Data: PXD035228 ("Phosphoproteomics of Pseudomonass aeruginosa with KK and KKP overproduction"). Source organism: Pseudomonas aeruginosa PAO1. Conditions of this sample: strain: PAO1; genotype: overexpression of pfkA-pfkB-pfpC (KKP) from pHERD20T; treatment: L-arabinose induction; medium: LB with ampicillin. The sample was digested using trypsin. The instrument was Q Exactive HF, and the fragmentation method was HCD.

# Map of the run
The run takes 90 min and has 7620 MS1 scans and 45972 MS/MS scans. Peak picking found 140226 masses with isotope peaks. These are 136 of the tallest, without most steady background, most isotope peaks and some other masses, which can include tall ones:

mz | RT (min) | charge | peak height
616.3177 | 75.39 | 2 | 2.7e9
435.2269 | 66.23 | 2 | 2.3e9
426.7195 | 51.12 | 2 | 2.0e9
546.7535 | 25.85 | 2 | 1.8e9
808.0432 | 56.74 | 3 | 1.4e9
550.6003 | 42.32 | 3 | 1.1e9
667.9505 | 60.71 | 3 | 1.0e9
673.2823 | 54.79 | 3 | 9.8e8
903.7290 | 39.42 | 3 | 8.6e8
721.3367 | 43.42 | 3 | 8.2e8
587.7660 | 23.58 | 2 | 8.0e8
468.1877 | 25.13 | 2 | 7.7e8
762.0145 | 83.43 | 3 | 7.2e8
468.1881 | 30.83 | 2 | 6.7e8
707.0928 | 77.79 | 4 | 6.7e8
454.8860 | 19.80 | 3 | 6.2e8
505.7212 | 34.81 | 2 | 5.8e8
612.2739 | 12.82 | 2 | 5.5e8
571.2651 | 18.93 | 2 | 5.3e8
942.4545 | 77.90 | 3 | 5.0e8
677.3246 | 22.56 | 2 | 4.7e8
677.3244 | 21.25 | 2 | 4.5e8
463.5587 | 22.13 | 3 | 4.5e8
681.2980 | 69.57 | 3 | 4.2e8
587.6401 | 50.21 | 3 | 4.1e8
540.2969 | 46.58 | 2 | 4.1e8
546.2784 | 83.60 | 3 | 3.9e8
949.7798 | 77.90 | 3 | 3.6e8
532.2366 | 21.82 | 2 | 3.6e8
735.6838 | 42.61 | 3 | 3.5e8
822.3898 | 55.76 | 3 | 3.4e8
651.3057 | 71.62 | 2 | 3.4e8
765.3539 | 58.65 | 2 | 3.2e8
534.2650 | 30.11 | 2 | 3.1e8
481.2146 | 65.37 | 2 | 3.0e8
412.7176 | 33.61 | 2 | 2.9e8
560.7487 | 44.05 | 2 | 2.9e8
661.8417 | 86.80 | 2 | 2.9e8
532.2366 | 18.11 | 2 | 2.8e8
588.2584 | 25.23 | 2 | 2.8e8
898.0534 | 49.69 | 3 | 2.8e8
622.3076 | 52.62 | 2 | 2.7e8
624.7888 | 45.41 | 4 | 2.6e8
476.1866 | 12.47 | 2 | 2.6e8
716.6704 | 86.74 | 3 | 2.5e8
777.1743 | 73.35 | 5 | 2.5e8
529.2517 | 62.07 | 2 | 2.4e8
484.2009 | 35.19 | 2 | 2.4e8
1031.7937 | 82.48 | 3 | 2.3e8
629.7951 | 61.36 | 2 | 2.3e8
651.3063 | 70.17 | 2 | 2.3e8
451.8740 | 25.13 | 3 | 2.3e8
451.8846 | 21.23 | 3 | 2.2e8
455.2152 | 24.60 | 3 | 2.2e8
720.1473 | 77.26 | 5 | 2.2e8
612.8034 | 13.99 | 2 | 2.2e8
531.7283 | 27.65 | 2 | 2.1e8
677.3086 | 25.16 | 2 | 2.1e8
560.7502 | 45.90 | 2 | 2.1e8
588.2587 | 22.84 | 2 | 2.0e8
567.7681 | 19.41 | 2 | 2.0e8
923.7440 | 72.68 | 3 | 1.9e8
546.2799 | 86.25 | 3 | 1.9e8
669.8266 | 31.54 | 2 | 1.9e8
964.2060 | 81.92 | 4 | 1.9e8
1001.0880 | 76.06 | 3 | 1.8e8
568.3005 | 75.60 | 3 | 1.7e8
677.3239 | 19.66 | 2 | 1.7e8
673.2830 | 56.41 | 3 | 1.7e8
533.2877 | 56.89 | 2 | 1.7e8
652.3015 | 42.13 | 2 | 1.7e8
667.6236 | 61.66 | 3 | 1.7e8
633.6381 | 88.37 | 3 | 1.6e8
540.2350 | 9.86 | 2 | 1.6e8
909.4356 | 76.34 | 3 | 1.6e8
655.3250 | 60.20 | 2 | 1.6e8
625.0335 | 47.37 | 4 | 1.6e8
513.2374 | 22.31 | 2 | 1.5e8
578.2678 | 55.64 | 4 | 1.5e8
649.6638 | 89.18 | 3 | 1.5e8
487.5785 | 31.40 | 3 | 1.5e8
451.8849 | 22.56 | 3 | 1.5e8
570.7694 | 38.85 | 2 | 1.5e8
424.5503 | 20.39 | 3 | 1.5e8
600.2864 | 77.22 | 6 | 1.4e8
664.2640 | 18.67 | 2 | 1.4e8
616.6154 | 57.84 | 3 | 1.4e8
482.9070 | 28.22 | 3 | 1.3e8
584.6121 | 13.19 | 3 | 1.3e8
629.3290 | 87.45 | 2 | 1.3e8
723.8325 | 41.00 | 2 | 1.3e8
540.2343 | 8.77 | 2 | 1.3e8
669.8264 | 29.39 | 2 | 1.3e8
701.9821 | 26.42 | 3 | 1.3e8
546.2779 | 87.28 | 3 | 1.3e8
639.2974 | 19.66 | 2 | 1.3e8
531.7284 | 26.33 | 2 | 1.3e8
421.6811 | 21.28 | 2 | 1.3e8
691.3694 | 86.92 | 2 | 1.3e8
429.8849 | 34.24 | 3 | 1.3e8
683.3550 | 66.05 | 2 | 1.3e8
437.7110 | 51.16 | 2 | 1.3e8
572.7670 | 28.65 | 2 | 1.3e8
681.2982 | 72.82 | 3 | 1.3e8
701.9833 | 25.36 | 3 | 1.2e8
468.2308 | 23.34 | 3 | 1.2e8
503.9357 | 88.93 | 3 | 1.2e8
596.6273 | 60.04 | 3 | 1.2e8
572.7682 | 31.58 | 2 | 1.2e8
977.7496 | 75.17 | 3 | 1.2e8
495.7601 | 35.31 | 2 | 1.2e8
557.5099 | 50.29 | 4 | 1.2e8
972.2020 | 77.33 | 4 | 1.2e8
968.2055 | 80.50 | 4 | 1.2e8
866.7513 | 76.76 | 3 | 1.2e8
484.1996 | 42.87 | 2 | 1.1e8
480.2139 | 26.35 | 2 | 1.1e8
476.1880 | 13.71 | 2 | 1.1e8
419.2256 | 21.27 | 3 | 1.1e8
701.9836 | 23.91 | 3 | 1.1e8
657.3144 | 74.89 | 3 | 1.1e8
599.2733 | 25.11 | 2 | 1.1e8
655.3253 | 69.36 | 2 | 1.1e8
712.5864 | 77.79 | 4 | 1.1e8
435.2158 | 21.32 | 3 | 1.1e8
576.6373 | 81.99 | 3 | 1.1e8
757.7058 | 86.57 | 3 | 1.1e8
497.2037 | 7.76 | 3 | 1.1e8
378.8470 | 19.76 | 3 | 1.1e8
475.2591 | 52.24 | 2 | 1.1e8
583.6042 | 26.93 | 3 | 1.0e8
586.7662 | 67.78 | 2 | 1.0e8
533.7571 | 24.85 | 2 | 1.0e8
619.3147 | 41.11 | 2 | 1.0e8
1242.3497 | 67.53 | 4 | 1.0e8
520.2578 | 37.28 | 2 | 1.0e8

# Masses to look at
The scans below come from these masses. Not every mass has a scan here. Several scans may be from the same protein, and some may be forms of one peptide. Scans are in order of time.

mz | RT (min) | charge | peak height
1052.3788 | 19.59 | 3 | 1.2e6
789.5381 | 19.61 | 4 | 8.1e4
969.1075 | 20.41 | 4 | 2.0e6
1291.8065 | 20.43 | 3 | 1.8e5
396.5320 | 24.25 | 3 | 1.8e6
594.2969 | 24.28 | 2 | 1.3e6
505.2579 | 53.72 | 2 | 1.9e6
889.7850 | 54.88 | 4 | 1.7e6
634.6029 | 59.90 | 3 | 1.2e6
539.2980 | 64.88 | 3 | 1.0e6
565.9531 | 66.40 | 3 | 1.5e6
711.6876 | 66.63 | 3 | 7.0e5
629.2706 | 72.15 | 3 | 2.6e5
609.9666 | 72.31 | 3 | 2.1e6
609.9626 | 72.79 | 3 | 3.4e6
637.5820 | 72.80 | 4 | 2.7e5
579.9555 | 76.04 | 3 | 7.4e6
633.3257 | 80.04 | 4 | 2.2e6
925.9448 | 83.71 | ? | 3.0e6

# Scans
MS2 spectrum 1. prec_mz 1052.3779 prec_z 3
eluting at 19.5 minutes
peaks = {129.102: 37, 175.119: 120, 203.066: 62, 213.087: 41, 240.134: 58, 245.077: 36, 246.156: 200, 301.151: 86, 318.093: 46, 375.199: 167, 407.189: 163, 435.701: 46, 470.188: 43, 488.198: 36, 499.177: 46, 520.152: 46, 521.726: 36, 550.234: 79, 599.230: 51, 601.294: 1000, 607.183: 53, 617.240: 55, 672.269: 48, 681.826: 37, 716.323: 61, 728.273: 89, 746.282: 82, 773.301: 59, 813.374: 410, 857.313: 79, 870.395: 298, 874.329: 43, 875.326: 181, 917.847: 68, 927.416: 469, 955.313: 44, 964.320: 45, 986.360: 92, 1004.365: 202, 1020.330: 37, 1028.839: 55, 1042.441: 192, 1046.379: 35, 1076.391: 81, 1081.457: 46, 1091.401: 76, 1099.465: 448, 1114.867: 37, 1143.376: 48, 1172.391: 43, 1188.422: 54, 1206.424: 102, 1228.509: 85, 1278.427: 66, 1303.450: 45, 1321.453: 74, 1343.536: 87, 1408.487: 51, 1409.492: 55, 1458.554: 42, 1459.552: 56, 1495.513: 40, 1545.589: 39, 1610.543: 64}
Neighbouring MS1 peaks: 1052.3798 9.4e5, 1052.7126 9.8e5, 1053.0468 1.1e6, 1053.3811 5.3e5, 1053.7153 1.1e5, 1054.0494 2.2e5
Ranking:
1) EKDDEEEESDDSSDSDDEGDGGPDPEEAR (confidence 99%)
Assignments: y1+ 175.119, int SD 203.066, int PD 213.087, b2-H2O+ 240.134, int DE 245.077, y2+ 246.156, y5++ 301.151, int SDD 318.093, y3+ 375.199, y7++ 407.189, y8++ 435.701, b4-H2O+ 470.188, b4+ 488.198, y10++ 521.726, y11++ 550.234, b5-H2O+ 599.230, y5+ 601.294, b5+ 617.240, y13++ 672.269, y6+ 716.323, b6-H2O+ 728.273, b6+ 746.282, y15++ 773.301, y7+ 813.374, b7-H2O+ 857.313, y8+ 870.395, y17++ 874.329, b7+ 875.326, y18++ 917.847, y9+ 927.416, b17-H2O++ 955.313, b17++ 964.320, b8-H2O+ 986.360, b8+ 1004.365, b18-NH3++ 1020.330, b18++ 1028.839, y10+ 1042.441, precursor-H2O+++ 1046.379, y21++ 1076.391, y11-H2O+ 1081.457, b9+ 1091.401, y11+ 1099.465, b20++ 1114.867, b21++ 1143.376, b10-H2O+ 1188.422, b10+ 1206.424, y12+ 1228.509, b11-H2O+ 1303.450, b11+ 1321.453, y13+ 1343.536, b12+ 1408.487, b12+ isotope 1409.492, y14+ 1458.554, y14+ isotope 1459.552, b13+ 1495.513, y15+ 1545.589, b14+ 1610.543

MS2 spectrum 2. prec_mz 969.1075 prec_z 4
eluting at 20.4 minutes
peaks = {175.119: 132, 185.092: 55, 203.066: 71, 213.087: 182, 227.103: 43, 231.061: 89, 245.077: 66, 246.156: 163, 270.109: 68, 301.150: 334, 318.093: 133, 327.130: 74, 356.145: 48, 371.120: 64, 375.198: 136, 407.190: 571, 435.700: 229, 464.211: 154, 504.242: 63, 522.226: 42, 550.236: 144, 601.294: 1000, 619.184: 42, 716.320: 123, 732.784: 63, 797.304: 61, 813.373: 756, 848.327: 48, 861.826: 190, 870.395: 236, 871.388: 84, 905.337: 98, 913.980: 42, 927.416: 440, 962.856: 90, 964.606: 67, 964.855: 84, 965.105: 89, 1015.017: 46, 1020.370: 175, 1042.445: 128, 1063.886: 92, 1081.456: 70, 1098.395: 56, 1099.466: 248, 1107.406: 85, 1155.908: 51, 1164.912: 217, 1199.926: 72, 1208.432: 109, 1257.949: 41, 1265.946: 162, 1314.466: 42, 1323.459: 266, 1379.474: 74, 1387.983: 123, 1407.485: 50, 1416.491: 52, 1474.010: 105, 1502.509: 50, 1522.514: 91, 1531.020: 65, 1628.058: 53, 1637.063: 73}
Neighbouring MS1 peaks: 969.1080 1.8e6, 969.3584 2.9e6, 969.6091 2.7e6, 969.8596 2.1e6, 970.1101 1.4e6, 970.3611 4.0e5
Relative to scan 1, the neutral mass is about 718.29 Da heavier. Recurring here: scan 1's y7+, y7++, y8+, y8++, y9+, y10+, y11+ and y11++. Moved by the same mass, divided by the ion's charge: that scan's b17++ to 1323.459 (b24++ here), b18++ to 1387.983 (b25++ here), b20++ to 1474.010 (b27++ here), b21++ to 1502.509 (b28++ here).
Ranking:
1) DDSADSKEKDDEEEESDDSSDSDDEGDGGPDPEEAR (confidence 99%)
Assignments: y1+ 175.119, int PD-CO 185.092, a2+ 203.066, int PD 213.087, int PE 227.103, b2+ 231.061, int DE 245.077, y2+ 246.156, int GPD 270.109, y5++ 301.150, b3+ 318.093, int DGGP 327.130, int PEE 356.145, b4-H2O+ 371.120, y3+ 375.198, y7++ 407.190, y8++ 435.700, y9++ 464.211, y4+ 504.242, y11++ 550.236, y5+ 601.294, y6+ 716.320, b13++ 732.784, b14++ 797.304, y7+ 813.373, b8+ 848.327, b15++ 861.826, y8+ 870.395, b16++ 905.337, y9+ 927.416, b17++ 962.856, precursor-H2O++++ 964.606, precursor-NH3++++ 964.855, precursor-NH3++++ isotope 965.105, b18++ 1020.370, y10+ 1042.445, b19++ 1063.886, y11-H2O+ 1081.456, b20-H2O++ 1098.395, y11+ 1099.466, b20++ 1107.406, b21-H2O++ 1155.908, b21++ 1164.912, b22-NH3++ 1199.926, b22++ 1208.432, b23++ 1265.946, b24++ 1323.459, b25-NH3++ 1379.474, b25++ 1387.983, b26-H2O++ 1407.485, b26++ 1416.491, b27++ 1474.010, b28++ 1502.509, b29-NH3++ 1522.514, b29++ 1531.020, b31-H2O++ 1628.058, b31++ 1637.063

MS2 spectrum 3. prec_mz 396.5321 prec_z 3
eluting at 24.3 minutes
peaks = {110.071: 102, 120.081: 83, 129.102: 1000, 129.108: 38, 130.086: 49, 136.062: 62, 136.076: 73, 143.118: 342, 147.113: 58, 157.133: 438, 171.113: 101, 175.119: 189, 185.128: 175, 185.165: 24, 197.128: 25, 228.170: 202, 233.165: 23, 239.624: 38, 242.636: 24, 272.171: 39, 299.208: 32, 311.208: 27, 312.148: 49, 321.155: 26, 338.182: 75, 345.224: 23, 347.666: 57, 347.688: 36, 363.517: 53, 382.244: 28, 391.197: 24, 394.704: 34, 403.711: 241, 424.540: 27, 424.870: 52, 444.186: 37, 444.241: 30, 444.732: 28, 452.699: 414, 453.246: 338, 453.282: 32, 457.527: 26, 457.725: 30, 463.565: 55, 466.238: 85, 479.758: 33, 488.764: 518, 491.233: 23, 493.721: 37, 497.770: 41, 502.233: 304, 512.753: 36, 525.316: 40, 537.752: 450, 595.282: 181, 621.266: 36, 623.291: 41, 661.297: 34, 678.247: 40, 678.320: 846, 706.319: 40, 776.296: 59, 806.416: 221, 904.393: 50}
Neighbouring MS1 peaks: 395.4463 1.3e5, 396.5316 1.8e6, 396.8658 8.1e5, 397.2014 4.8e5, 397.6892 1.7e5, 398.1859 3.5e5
Ranking:
1) LAVKT(ph)EQYR (confidence 99%)
Assignments: imm. Y 136.076, int AV-CO 143.118, a2+ 157.133, int AV 171.113, y1+ 175.119, b2+ 185.128, int VK 228.170, int AVK 299.208, y2-NH3+ 321.155, y2+ 338.182, y6-H3PO4++ 403.711, y6-NH3++ 444.186, y6++ 452.699, y7-H3PO4++ 453.246, y3+ 466.238, y8-H3PO4++ 488.764, y7-NH3++ 493.721, y7++ 502.233, y8++ 537.752, y4+ 595.282, y5-H3PO4+ 678.320, y5+ 776.296, y6-H3PO4+ 806.416, y6+ 904.393

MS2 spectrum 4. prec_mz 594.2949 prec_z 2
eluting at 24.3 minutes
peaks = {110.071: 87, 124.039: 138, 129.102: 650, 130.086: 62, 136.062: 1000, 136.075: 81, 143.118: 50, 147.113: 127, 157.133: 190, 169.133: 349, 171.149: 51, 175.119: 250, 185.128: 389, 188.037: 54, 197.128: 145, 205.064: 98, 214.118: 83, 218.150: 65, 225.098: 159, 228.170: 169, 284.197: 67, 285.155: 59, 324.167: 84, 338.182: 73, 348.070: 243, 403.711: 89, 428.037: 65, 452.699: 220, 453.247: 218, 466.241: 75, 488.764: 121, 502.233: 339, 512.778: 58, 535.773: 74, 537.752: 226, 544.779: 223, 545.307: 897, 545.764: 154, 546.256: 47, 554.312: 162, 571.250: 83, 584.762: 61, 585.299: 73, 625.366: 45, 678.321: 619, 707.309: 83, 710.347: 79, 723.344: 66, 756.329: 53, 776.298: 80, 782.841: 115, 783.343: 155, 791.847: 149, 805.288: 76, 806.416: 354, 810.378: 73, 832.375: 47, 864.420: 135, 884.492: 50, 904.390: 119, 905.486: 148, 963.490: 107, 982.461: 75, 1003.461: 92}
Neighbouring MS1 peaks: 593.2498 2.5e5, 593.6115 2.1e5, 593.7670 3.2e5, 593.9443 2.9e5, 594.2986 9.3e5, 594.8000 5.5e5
Same neutral mass as scan 3, at another charge and at about the same time. The peaks in common include that scan's y1+, y2+, y3+, y5+, y6+, y6++, y7++ and y8++.
Ranking:
1) LAVKT(ph)EQYR (confidence 99%)
Assignments: imm. Y 136.075, a2+ 157.133, y1+ 175.119, b2+ 185.128, int VK 228.170, b3+ 284.197, y2+ 338.182, y6-H3PO4++ 403.711, y6++ 452.699, y7-H3PO4++ 453.247, y3+ 466.241, y8-H3PO4++ 488.764, y7++ 502.233, y8++ 537.752, precursor-H3PO4++ 545.307, y5-H3PO4+ 678.321, y5+ 776.298, y6-H3PO4+ 806.416, y6+ 904.390, y7-H3PO4+ 905.486, y7+ 1003.461

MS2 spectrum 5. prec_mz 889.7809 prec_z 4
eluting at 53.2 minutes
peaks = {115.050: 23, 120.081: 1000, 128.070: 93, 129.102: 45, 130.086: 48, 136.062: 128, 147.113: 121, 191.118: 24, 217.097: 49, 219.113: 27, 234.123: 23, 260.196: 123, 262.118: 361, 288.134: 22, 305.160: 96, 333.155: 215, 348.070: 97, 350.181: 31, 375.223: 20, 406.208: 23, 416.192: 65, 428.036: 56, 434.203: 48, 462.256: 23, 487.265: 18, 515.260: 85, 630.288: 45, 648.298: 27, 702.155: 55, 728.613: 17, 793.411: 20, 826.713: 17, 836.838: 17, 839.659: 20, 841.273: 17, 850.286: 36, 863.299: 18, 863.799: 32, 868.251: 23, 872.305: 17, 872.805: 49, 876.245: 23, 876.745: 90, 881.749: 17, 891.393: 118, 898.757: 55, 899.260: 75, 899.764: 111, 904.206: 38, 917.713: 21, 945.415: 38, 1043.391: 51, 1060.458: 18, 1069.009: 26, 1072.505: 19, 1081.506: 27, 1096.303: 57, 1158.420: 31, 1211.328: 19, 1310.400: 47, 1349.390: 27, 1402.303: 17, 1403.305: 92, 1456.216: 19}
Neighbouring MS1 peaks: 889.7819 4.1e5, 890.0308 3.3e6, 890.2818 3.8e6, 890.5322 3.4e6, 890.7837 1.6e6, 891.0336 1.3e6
Ranking: unidentified

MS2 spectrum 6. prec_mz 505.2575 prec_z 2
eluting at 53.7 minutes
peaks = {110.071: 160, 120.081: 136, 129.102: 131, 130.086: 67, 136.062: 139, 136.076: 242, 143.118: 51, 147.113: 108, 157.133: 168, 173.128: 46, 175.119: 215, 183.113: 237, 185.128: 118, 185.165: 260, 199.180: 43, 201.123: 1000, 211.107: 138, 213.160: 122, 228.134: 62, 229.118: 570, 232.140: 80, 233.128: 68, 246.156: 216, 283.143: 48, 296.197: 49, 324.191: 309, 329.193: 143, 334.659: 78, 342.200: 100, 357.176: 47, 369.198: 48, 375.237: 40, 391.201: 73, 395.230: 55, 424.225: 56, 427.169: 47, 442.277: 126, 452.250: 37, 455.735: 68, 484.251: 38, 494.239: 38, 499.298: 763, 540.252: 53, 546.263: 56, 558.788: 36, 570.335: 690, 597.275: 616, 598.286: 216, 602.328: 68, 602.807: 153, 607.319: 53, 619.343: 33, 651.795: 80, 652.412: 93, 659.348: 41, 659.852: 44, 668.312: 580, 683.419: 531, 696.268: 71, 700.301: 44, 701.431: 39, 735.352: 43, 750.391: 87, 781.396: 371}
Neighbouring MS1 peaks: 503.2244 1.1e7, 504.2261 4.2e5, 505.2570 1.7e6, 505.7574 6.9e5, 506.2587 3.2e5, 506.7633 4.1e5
Ranking:
1) EVLAGLT(ph)AR (confidence 99%)
Assignments: int LA-CO 157.133, y1+ 175.119, int LA 185.128, int VL-CO 185.165, a2+ 201.123, b2-H2O+ 211.107, int VL 213.160, b2+ 229.118, y2+ 246.156, b3-H2O+ 324.191, y3-H3PO4+ 329.193, y6++ 334.659, b3+ 342.200, y7++ 391.201, b4-H2O+ 395.230, y3+ 427.169, y4-H3PO4+ 442.277, b5-H2O+ 452.250, y5-H3PO4+ 499.298, y4+ 540.252, y6-H3PO4+ 570.335, y5+ 597.275, y6+ 668.312, y7-H3PO4+ 683.419, y7+ 781.396

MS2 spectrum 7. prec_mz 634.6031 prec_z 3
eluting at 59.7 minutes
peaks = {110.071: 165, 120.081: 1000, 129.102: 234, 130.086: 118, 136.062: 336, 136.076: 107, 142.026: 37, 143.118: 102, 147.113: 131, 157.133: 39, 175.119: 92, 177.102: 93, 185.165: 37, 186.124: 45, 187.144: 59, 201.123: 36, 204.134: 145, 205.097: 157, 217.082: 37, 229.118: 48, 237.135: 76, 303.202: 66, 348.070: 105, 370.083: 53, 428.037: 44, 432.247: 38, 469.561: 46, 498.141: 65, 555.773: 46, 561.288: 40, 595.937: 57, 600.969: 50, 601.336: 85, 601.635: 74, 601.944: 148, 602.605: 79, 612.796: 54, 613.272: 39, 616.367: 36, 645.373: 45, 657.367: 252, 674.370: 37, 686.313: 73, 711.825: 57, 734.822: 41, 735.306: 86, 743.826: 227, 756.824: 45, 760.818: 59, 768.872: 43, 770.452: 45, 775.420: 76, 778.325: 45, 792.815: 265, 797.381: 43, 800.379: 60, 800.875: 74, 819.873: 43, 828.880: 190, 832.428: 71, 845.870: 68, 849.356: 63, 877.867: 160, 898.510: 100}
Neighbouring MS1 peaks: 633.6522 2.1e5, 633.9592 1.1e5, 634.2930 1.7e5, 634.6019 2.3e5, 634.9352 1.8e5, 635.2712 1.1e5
Ranking:
1) FGIDM(ox)NT(ph)DHTLEEVGK (confidence 98%)
Assignments: imm. H 110.071, imm. F 120.081, y1-H2O+ 129.102, y1-NH3+ 130.086, y1+ 147.113, a2+ 177.102, y2-H2O+ 186.124, int ID-CO 201.123, y2+ 204.134, b2+ 205.097, int ID 229.118, y3+ 303.202, y4+ 432.247, y10-H3PO4++ 555.773, y5+ 561.288, precursor-H3PO4+++ 601.944, y11-H3PO4++ 612.796, precursor-CH4SO+++ 613.272, y6+ 674.370, y12-H3PO4++ 686.313, y12++ 735.306, y13-H3PO4++ 743.826, y13-CH4SO++ 760.818, y7+ 775.420, y13++ 792.815, y15-H3PO4++ 828.880, y15-CH4SO++ 845.870, y14++ 849.356, y15++ 877.867

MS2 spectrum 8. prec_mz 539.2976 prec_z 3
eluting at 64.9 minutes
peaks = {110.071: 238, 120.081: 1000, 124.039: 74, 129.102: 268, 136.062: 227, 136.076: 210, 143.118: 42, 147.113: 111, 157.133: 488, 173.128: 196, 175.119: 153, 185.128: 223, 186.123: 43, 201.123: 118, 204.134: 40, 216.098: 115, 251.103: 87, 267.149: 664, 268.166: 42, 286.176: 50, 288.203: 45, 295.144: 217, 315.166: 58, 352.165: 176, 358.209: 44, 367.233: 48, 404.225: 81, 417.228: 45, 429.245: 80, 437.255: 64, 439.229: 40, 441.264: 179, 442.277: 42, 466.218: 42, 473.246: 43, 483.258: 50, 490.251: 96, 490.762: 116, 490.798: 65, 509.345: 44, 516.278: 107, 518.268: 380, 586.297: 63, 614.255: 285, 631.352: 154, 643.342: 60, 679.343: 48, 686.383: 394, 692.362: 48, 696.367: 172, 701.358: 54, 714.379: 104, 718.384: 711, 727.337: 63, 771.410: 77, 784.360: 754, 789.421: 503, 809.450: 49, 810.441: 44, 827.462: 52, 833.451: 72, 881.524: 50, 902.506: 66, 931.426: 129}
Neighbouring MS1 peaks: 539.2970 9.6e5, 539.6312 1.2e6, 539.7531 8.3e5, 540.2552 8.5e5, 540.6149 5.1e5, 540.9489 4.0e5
Ranking:
1) ALTVNTNIASLNTQR (confidence 99%)
Assignments: a2+ 157.133, y1+ 175.119, b2+ 185.128, b3-H2O+ 268.166, b3+ 286.176, int TVN 315.166, b4-H2O+ 367.233, y3+ 404.225, y4+ 518.268, y5+ 631.352, a7+ 686.383, b7-H2O+ 696.367, y6-NH3+ 701.358, b7+ 714.379, y6+ 718.384, y7-H2O+ 771.410, y7+ 789.421, b8-H2O+ 809.450, b8-NH3+ 810.441, b8+ 827.462, y8+ 902.506

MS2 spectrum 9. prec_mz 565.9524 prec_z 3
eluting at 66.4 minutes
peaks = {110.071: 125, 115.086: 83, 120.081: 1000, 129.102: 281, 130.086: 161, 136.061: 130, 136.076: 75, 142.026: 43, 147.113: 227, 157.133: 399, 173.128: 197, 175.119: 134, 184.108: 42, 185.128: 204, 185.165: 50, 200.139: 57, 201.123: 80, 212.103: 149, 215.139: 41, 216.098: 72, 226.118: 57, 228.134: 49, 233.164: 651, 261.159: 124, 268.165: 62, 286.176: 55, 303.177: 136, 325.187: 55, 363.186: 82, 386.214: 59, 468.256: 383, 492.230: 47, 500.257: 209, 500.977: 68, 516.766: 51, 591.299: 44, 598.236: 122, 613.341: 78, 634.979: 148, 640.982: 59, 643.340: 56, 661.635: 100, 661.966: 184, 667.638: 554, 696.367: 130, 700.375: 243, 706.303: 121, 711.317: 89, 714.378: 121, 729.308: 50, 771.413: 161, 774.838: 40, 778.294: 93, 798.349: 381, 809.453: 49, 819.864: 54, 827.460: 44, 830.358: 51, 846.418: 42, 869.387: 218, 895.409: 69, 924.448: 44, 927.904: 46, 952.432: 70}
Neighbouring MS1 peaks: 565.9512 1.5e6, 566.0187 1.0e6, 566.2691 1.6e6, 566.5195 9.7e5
Relative to scan 8, the neutral mass is about 79.96 Da heavier. The peaks in common include scan 8's b2+, b3+, b7+, b8+ and y1+. Shifted by that mass: that scan's y4+ to 598.236, y5+ to 711.317, y6+ to 798.349, y7+ to 869.387.
Ranking:
1) ALTVNTNIASLNT(ph)QR (confidence 99%)
Assignments: a2+ 157.133, y1+ 175.119, b2+ 185.128, b3-H2O+ 268.165, b3+ 286.176, y2+ 303.177, y3-H3PO4+ 386.214, y4-H3PO4+ 500.257, y4+ 598.236, y5-H3PO4+ 613.341, b7-H2O+ 696.367, y6-H3PO4+ 700.375, y5+ 711.317, b7+ 714.378, y7-H3PO4+ 771.413, y6+ 798.349, b8-H2O+ 809.453, b8+ 827.460, y7+ 869.387

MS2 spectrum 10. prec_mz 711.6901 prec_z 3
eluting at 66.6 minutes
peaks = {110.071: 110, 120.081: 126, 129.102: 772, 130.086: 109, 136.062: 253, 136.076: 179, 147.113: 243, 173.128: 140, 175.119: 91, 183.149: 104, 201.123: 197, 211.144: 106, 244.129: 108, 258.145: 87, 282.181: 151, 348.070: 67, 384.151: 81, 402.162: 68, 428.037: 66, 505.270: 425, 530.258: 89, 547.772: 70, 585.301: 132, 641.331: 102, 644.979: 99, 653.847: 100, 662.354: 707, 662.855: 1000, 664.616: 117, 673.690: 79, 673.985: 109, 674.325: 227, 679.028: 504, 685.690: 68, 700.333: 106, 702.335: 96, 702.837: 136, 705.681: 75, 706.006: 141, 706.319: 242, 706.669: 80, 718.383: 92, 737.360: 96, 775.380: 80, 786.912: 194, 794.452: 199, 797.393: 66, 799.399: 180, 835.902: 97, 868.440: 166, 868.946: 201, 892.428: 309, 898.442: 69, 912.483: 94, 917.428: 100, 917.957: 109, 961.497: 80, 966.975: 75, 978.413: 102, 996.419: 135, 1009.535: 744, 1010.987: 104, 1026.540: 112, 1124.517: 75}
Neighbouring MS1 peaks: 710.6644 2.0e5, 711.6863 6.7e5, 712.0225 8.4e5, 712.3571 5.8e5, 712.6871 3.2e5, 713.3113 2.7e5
Ranking:
1) LSVYHS(ph)QTKPLVDFYQK (confidence 95%)
Assignments: imm. H 110.071, imm. F 120.081, y1-H2O+ 129.102, y1-NH3+ 130.086, imm. Y 136.076, y1+ 147.113, a2+ 173.128, int PL-CO 183.149, b2+ 201.123, int PL 211.144, y2-NH3+ 258.145, b3-H2O+ 282.181, y8++ 505.270, y4+ 585.301, y15+++ 644.979, precursor-H3PO4+++ 679.028, y5+ 700.333, precursor-H2O+++ 705.681, precursor-NH3+++ 706.006, y12-H3PO4++ 718.383, y13-H3PO4++ 786.912, b7-H3PO4+ 797.393, y6+ 799.399, y13++ 835.902, y14-H3PO4++ 868.440, y14-H3PO4++ isotope 868.946, b8-H3PO4+ 898.442, y7+ 912.483, y14++ 917.428, y16-H3PO4++ 961.497, y15++ 966.975, b8-H2O+ 978.413, b8+ 996.419, y8+ 1009.535, b9-H3PO4+ 1026.540, b9+ 1124.517

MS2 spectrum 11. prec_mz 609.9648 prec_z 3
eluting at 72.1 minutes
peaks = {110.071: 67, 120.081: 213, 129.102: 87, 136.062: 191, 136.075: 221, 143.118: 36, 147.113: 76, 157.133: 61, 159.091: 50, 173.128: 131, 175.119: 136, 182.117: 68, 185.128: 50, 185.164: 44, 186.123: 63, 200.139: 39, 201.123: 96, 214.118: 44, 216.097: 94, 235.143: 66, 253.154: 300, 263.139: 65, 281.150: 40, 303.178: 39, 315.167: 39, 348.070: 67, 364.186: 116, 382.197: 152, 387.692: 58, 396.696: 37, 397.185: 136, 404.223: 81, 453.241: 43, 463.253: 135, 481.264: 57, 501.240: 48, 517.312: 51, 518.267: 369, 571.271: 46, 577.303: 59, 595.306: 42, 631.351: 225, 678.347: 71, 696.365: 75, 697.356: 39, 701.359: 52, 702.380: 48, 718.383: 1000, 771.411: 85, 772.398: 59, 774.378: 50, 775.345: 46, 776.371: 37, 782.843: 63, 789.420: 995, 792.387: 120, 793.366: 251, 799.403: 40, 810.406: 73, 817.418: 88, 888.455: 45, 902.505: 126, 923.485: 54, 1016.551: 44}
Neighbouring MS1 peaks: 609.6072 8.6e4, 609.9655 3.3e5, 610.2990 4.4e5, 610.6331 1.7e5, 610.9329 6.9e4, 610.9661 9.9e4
Ranking:
1) MALT(ph)VNTNIASLNTQR isolated at M+1 (confidence 70%)
2) MALT(ph)VN(deam)TNIASLNTQR (confidence 15%)
3) MALTVNT(ph)NIASLNTQR isolated at M+1 (confidence 10%)
Assignments (top candidate): int AL-CO 157.133, int SL-CO 173.128, y1+ 175.119, int AL 185.128, int VN-CO 186.123, int SL 201.123, int VN 214.118, int NT 216.097, y2+ 303.178, int VNT 315.167, y3+ 404.223, y4-NH3+ 501.240, y4+ 518.267, y5+ 631.351, y6-NH3+ 701.359, y6+ 718.383, y7-H2O+ 771.411, y7-NH3+ 772.398, y7+ 789.420, y8+ 902.505, y9+ 1016.551

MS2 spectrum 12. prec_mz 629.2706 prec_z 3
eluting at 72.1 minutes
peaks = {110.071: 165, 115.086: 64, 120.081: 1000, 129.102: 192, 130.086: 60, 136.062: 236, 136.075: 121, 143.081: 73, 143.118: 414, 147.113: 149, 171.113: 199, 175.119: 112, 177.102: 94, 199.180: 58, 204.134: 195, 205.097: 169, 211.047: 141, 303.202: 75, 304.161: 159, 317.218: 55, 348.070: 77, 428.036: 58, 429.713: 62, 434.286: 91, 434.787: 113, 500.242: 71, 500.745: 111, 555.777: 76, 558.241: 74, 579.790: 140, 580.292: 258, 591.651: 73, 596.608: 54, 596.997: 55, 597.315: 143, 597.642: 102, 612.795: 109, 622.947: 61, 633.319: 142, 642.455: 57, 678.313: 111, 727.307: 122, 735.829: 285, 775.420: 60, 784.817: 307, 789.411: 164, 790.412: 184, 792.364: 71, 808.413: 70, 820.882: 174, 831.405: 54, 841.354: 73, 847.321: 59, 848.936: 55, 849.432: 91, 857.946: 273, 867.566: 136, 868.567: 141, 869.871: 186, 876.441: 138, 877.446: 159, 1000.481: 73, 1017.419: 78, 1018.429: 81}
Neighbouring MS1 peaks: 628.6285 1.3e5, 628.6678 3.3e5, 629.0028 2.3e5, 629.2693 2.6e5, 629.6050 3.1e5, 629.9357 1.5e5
Compared with scan 7, this peptide measures about 16.00 Da lighter. Shared peaks include scan 7's b2+, y1+, y2+, y3+ and y7+. Shifted by that mass, divided by the ion's charge: scan 7's y12++ to 727.307, y13++ to 784.817, y14++ to 841.354, y15++ to 869.871.
Ranking:
1) FGIDMNT(ph)DHTLEEVGK (confidence 95%)
Assignments: imm. H 110.071, imm. F 120.081, y1-H2O+ 129.102, y1-NH3+ 130.086, int GI-CO 143.118, y1+ 147.113, int GI 171.113, a2+ 177.102, y2+ 204.134, b2+ 205.097, y3+ 303.202, y10-H3PO4++ 555.777, precursor-H3PO4+++ 596.608, y11-H3PO4++ 612.795, y12-H3PO4++ 678.313, y12++ 727.307, y13-H3PO4++ 735.829, y7+ 775.420, y13++ 784.817, y14-H3PO4++ 792.364, y15-H3PO4++ 820.882, y14++ 841.354, y15++ 869.871

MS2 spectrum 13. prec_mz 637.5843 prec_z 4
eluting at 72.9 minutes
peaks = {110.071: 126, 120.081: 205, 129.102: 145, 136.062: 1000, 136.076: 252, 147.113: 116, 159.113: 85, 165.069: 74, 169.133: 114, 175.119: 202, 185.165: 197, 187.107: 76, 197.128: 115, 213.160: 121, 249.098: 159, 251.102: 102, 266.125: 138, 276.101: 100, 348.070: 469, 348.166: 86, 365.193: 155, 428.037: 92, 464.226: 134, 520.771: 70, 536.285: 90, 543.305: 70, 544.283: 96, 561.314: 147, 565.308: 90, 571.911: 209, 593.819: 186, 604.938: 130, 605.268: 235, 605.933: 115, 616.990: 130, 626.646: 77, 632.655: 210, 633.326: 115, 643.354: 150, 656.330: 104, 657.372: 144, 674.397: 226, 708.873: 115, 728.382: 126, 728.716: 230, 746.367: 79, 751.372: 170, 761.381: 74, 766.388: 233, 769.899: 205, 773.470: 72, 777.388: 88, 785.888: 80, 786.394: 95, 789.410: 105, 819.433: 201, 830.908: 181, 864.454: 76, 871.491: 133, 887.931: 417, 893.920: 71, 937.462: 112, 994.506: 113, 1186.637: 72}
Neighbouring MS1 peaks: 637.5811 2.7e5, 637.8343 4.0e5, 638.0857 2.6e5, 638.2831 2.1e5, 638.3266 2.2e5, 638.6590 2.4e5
Ranking:
1) QHVPVLVNEDMVGHKLGEFAATR (confidence 99%)
Assignments: imm. H 110.071, imm. F 120.081, y1+ 175.119, b2-NH3+ 249.098, b2+ 266.125, b3-NH3+ 348.166, b3+ 365.193, b5-H2O+ 543.305, b5-NH3+ 544.283, b5+ 561.314, y5+ 565.308, y11++ 593.819, precursor-NH3++++ 633.326, y12++ 643.354, b6-NH3+ 657.372, b6+ 674.397, y13++ 708.873, y20+++ 728.382, y20+++ isotope 728.716, y7+ 751.372, y14++ 766.388, b7+ 773.470, y15++ 830.908, y8+ 864.454, y16++ 887.931, y17++ 937.462, y11+ 1186.637

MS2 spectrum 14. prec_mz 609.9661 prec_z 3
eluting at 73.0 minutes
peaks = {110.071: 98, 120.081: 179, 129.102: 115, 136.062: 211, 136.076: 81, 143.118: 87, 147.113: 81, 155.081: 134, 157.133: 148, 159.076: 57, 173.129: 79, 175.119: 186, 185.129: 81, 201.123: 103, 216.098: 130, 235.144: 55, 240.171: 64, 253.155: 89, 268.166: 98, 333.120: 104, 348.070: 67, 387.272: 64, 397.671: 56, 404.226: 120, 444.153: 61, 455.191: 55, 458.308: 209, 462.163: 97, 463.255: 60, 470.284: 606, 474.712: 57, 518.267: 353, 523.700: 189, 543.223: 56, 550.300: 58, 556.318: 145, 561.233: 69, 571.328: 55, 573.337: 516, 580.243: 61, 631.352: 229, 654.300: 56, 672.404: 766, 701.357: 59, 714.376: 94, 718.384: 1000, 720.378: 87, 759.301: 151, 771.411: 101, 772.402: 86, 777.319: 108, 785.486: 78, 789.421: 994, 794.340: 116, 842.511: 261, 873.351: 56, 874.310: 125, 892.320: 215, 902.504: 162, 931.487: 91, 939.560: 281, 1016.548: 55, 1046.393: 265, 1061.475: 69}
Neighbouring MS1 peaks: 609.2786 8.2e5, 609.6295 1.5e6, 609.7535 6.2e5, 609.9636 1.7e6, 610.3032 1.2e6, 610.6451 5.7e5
Ranking:
1) MALT(ph)VNTNIASLNTQR isolated at M+1 (confidence 65%)
2) MALTVNT(ph)NIASLNTQR isolated at M+1 (confidence 25%)
3) MALT(ph)VN(deam)TNIASLNTQR (confidence 10%)
Assignments (top candidate): y1+ 175.119, y3+ 404.226, y4+ 518.267, y10-H2O++ 550.300, y5+ 631.352, y6-NH3+ 701.357, y6+ 718.384, y7-H2O+ 771.411, y7-NH3+ 772.402, y7+ 789.421, y8+ 902.504, y9+ 1016.548

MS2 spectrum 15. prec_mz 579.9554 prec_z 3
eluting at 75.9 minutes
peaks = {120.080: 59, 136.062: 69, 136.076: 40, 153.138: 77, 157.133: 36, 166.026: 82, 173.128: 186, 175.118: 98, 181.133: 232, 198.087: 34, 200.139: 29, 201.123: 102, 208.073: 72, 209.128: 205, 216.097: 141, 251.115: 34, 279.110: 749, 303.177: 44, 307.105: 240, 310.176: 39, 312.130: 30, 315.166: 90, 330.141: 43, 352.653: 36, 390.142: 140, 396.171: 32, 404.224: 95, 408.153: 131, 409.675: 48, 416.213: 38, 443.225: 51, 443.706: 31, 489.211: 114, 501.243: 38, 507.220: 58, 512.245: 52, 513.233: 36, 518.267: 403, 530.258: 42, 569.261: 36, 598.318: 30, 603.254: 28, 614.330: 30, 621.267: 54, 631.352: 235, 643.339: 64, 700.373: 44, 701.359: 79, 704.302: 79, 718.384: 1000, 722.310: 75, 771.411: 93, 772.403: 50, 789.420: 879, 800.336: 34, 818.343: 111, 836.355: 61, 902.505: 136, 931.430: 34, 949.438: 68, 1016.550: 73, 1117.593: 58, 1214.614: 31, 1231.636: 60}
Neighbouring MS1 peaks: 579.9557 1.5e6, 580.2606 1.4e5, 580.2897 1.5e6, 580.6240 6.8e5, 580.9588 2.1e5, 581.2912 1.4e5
Against scan 8, the neutral mass is about 121.97 Da heavier. The peaks in common include scan 8's y1+, y3+, y4+, y5+, y6+, y7+ and y8+. Shifted by that mass: that scan's b3+ to 408.153, b7+ to 836.355, b8+ to 949.438.
Ranking:
1) (ac)-ALT(ph)VNTNIASLNTQR (confidence 99%)
Assignments: int SL-CO 173.128, y1+ 175.118, int NT-H2O 198.087, int SL 201.123, b2-H2O+ 209.128, int NT 216.097, y2+ 303.177, b3-H3PO4+ 310.176, int NTN-H2O 312.130, int VNT 315.166, int NTN 330.141, b3-H2O+ 390.142, y3+ 404.224, b3+ 408.153, int SLNT 416.213, int NTNI 443.225, b4-H2O+ 489.211, y4-NH3+ 501.243, b4+ 507.220, y4+ 518.267, b5-H2O+ 603.254, y5-NH3+ 614.330, b5+ 621.267, y5+ 631.352, y6-H2O+ 700.373, y6-NH3+ 701.359, b6-H2O+ 704.302, y6+ 718.384, b6+ 722.310, y7-H2O+ 771.411, y7+ 789.420, b7-H2O+ 818.343, b7+ 836.355, y8+ 902.505, b8-H2O+ 931.430, b8+ 949.438, y9+ 1016.550, y10+ 1117.593, y11-NH3+ 1214.614, y11+ 1231.636

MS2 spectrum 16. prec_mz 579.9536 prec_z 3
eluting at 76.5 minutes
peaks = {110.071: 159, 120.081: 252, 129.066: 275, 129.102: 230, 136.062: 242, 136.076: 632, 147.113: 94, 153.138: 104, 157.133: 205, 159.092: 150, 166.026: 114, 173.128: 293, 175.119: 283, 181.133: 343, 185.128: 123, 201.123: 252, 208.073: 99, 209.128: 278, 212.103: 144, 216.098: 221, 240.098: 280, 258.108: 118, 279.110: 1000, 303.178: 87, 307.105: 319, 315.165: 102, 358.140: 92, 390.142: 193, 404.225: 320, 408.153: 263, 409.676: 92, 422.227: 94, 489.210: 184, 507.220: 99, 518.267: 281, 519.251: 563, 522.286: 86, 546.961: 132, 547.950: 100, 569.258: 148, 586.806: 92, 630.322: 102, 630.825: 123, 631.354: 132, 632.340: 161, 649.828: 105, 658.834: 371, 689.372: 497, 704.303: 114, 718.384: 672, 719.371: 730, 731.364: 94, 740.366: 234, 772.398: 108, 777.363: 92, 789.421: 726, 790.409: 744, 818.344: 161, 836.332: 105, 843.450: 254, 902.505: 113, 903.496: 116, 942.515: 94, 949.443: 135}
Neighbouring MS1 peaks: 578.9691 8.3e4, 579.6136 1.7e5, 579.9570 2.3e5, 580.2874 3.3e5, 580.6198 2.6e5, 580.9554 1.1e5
The same precursor as scan 15. The peaks in common include that scan's y1+, y2+, y3+, y4+, y5+, y6+, y7+ and y8+.
Ranking:
1) (ac)-ALT(ph)VNTNIASLNTQR (confidence 99%)
Assignments: y1+ 175.119, b2-H2O+ 209.128, y2+ 303.178, int VNT 315.165, b3-H2O+ 390.142, y3+ 404.225, b3+ 408.153, b4-H2O+ 489.210, b4+ 507.220, y4+ 518.267, y5+ 631.354, b6-H2O+ 704.303, y6+ 718.384, y7-NH3+ 772.398, y7+ 789.421, b7-H2O+ 818.344, y8+ 902.505, b8+ 949.443

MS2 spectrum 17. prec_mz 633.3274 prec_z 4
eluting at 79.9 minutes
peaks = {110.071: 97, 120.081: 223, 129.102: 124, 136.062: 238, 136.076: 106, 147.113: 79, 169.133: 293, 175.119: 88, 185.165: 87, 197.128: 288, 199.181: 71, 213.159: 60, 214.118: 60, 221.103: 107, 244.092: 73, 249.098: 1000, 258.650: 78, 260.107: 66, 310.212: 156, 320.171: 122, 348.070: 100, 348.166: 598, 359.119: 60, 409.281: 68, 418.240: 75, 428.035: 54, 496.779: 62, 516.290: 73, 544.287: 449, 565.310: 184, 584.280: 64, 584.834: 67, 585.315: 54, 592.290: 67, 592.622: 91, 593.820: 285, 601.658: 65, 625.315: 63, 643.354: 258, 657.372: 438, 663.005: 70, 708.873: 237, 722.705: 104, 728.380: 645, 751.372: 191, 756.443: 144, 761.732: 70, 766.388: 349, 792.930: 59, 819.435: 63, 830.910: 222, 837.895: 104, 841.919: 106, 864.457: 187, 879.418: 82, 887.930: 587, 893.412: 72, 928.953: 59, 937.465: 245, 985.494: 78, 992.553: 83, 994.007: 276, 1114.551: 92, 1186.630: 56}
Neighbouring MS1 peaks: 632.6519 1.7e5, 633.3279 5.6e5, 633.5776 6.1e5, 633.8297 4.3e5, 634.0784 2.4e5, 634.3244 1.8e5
Relative to scan 13, this peptide measures about 17.03 Da lighter. Shared peaks include that scan's y11++, y12++, y13++, y14++, y15++, y16++, y17++ and y20+++. Shifted by that mass: scan 13's b2+ to 249.098, b3+ to 348.166, b5+ to 544.287, b6+ to 657.372, b7+ to 756.443.
Ranking:
1) (pyro)-QHVPVLVNEDMVGHKLGEFAATR (confidence 99%)
Assignments: imm. H 110.071, imm. F 120.081, int VP-CO 169.133, y1+ 175.119, int VL-CO 185.165, int VP 197.128, int VL 213.159, int VN 214.118, a2+ 221.103, int NE 244.092, b2+ 249.098, int PVL 310.212, a3+ 320.171, b3+ 348.166, int NED 359.119, int VPVL 409.281, y4+ 418.240, y9++ 496.779, a5+ 516.290, b5+ 544.287, y5+ 565.310, y16+++ 592.290, y16+++ isotope 592.622, y11++ 593.820, y17+++ 625.315, y12++ 643.354, b6+ 657.372, y18+++ 663.005, y13++ 708.873, y20+++ 728.380, y7+ 751.372, b7+ 756.443, y14++ 766.388, y15++ 830.910, y8+ 864.457, y16-NH3++ 879.418, y16++ 887.930, y17-NH3++ 928.953, y17++ 937.465, y18-NH3++ 985.494, y9+ 992.553, y18++ 994.007, b10+ 1114.551, y11+ 1186.630

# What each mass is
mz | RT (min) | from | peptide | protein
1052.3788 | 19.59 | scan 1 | EKDDEEEESDDSSDSDDEGDGGPDPEEAR | rpoD
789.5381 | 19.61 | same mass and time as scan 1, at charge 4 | EKDDEEEESDDSSDSDDEGDGGPDPEEAR | rpoD
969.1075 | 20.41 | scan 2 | DDSADSKEKDDEEEESDDSSDSDDEGDGGPDPEEAR | rpoD
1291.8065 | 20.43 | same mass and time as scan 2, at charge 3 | DDSADSKEKDDEEEESDDSSDSDDEGDGGPDPEEAR | rpoD
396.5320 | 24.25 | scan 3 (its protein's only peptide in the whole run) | LAVKT(ph)EQYR | Probable bacteriophage protein (Q9I5S9) (rests on one peptide)
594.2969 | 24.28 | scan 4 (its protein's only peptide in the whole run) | LAVKT(ph)EQYR | Probable bacteriophage protein (Q9I5S9) (rests on one peptide)
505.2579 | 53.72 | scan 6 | EVLAGLT(ph)AR | rpoD
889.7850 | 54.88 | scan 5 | unlabelled | -
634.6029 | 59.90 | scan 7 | FGIDM(ox)NT(ph)DHTLEEVGK | rpoD
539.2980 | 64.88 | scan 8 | ALTVNTNIASLNTQR | fliC
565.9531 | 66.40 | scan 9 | ALTVNTNIASLNT(ph)QR | fliC
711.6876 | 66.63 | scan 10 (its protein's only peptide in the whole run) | LSVYHS(ph)QTKPLVDFYQK | adk (rests on one peptide)
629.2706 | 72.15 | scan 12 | FGIDMNT(ph)DHTLEEVGK | rpoD
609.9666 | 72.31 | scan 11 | MALT(ph)VNTNIASLNTQR isolated at M+1 (modification uncertain) | fliC
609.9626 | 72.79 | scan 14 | MALT(ph)VNTNIASLNTQR isolated at M+1 (modification uncertain) | fliC
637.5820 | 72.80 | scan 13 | QHVPVLVNEDMVGHKLGEFAATR | rpsS
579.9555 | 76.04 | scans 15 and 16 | (ac)-ALT(ph)VNTNIASLNTQR | fliC
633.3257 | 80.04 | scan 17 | (pyro)-QHVPVLVNEDMVGHKLGEFAATR | rpsS
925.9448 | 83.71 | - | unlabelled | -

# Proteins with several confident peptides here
- Scans 1, 2, 6, 7 and 12: 4 peptides of RNA polymerase sigma factor RpoD (rpoD, P26480). These scans cover residues 187-222, 550-558 and 567-582 of its 617 residues.
- Scans 8, 9, 11, 14, 15 and 16: 2 peptides of B-type flagellin (fliC, P72151). These scans cover residues 1-16 of its 488 residues.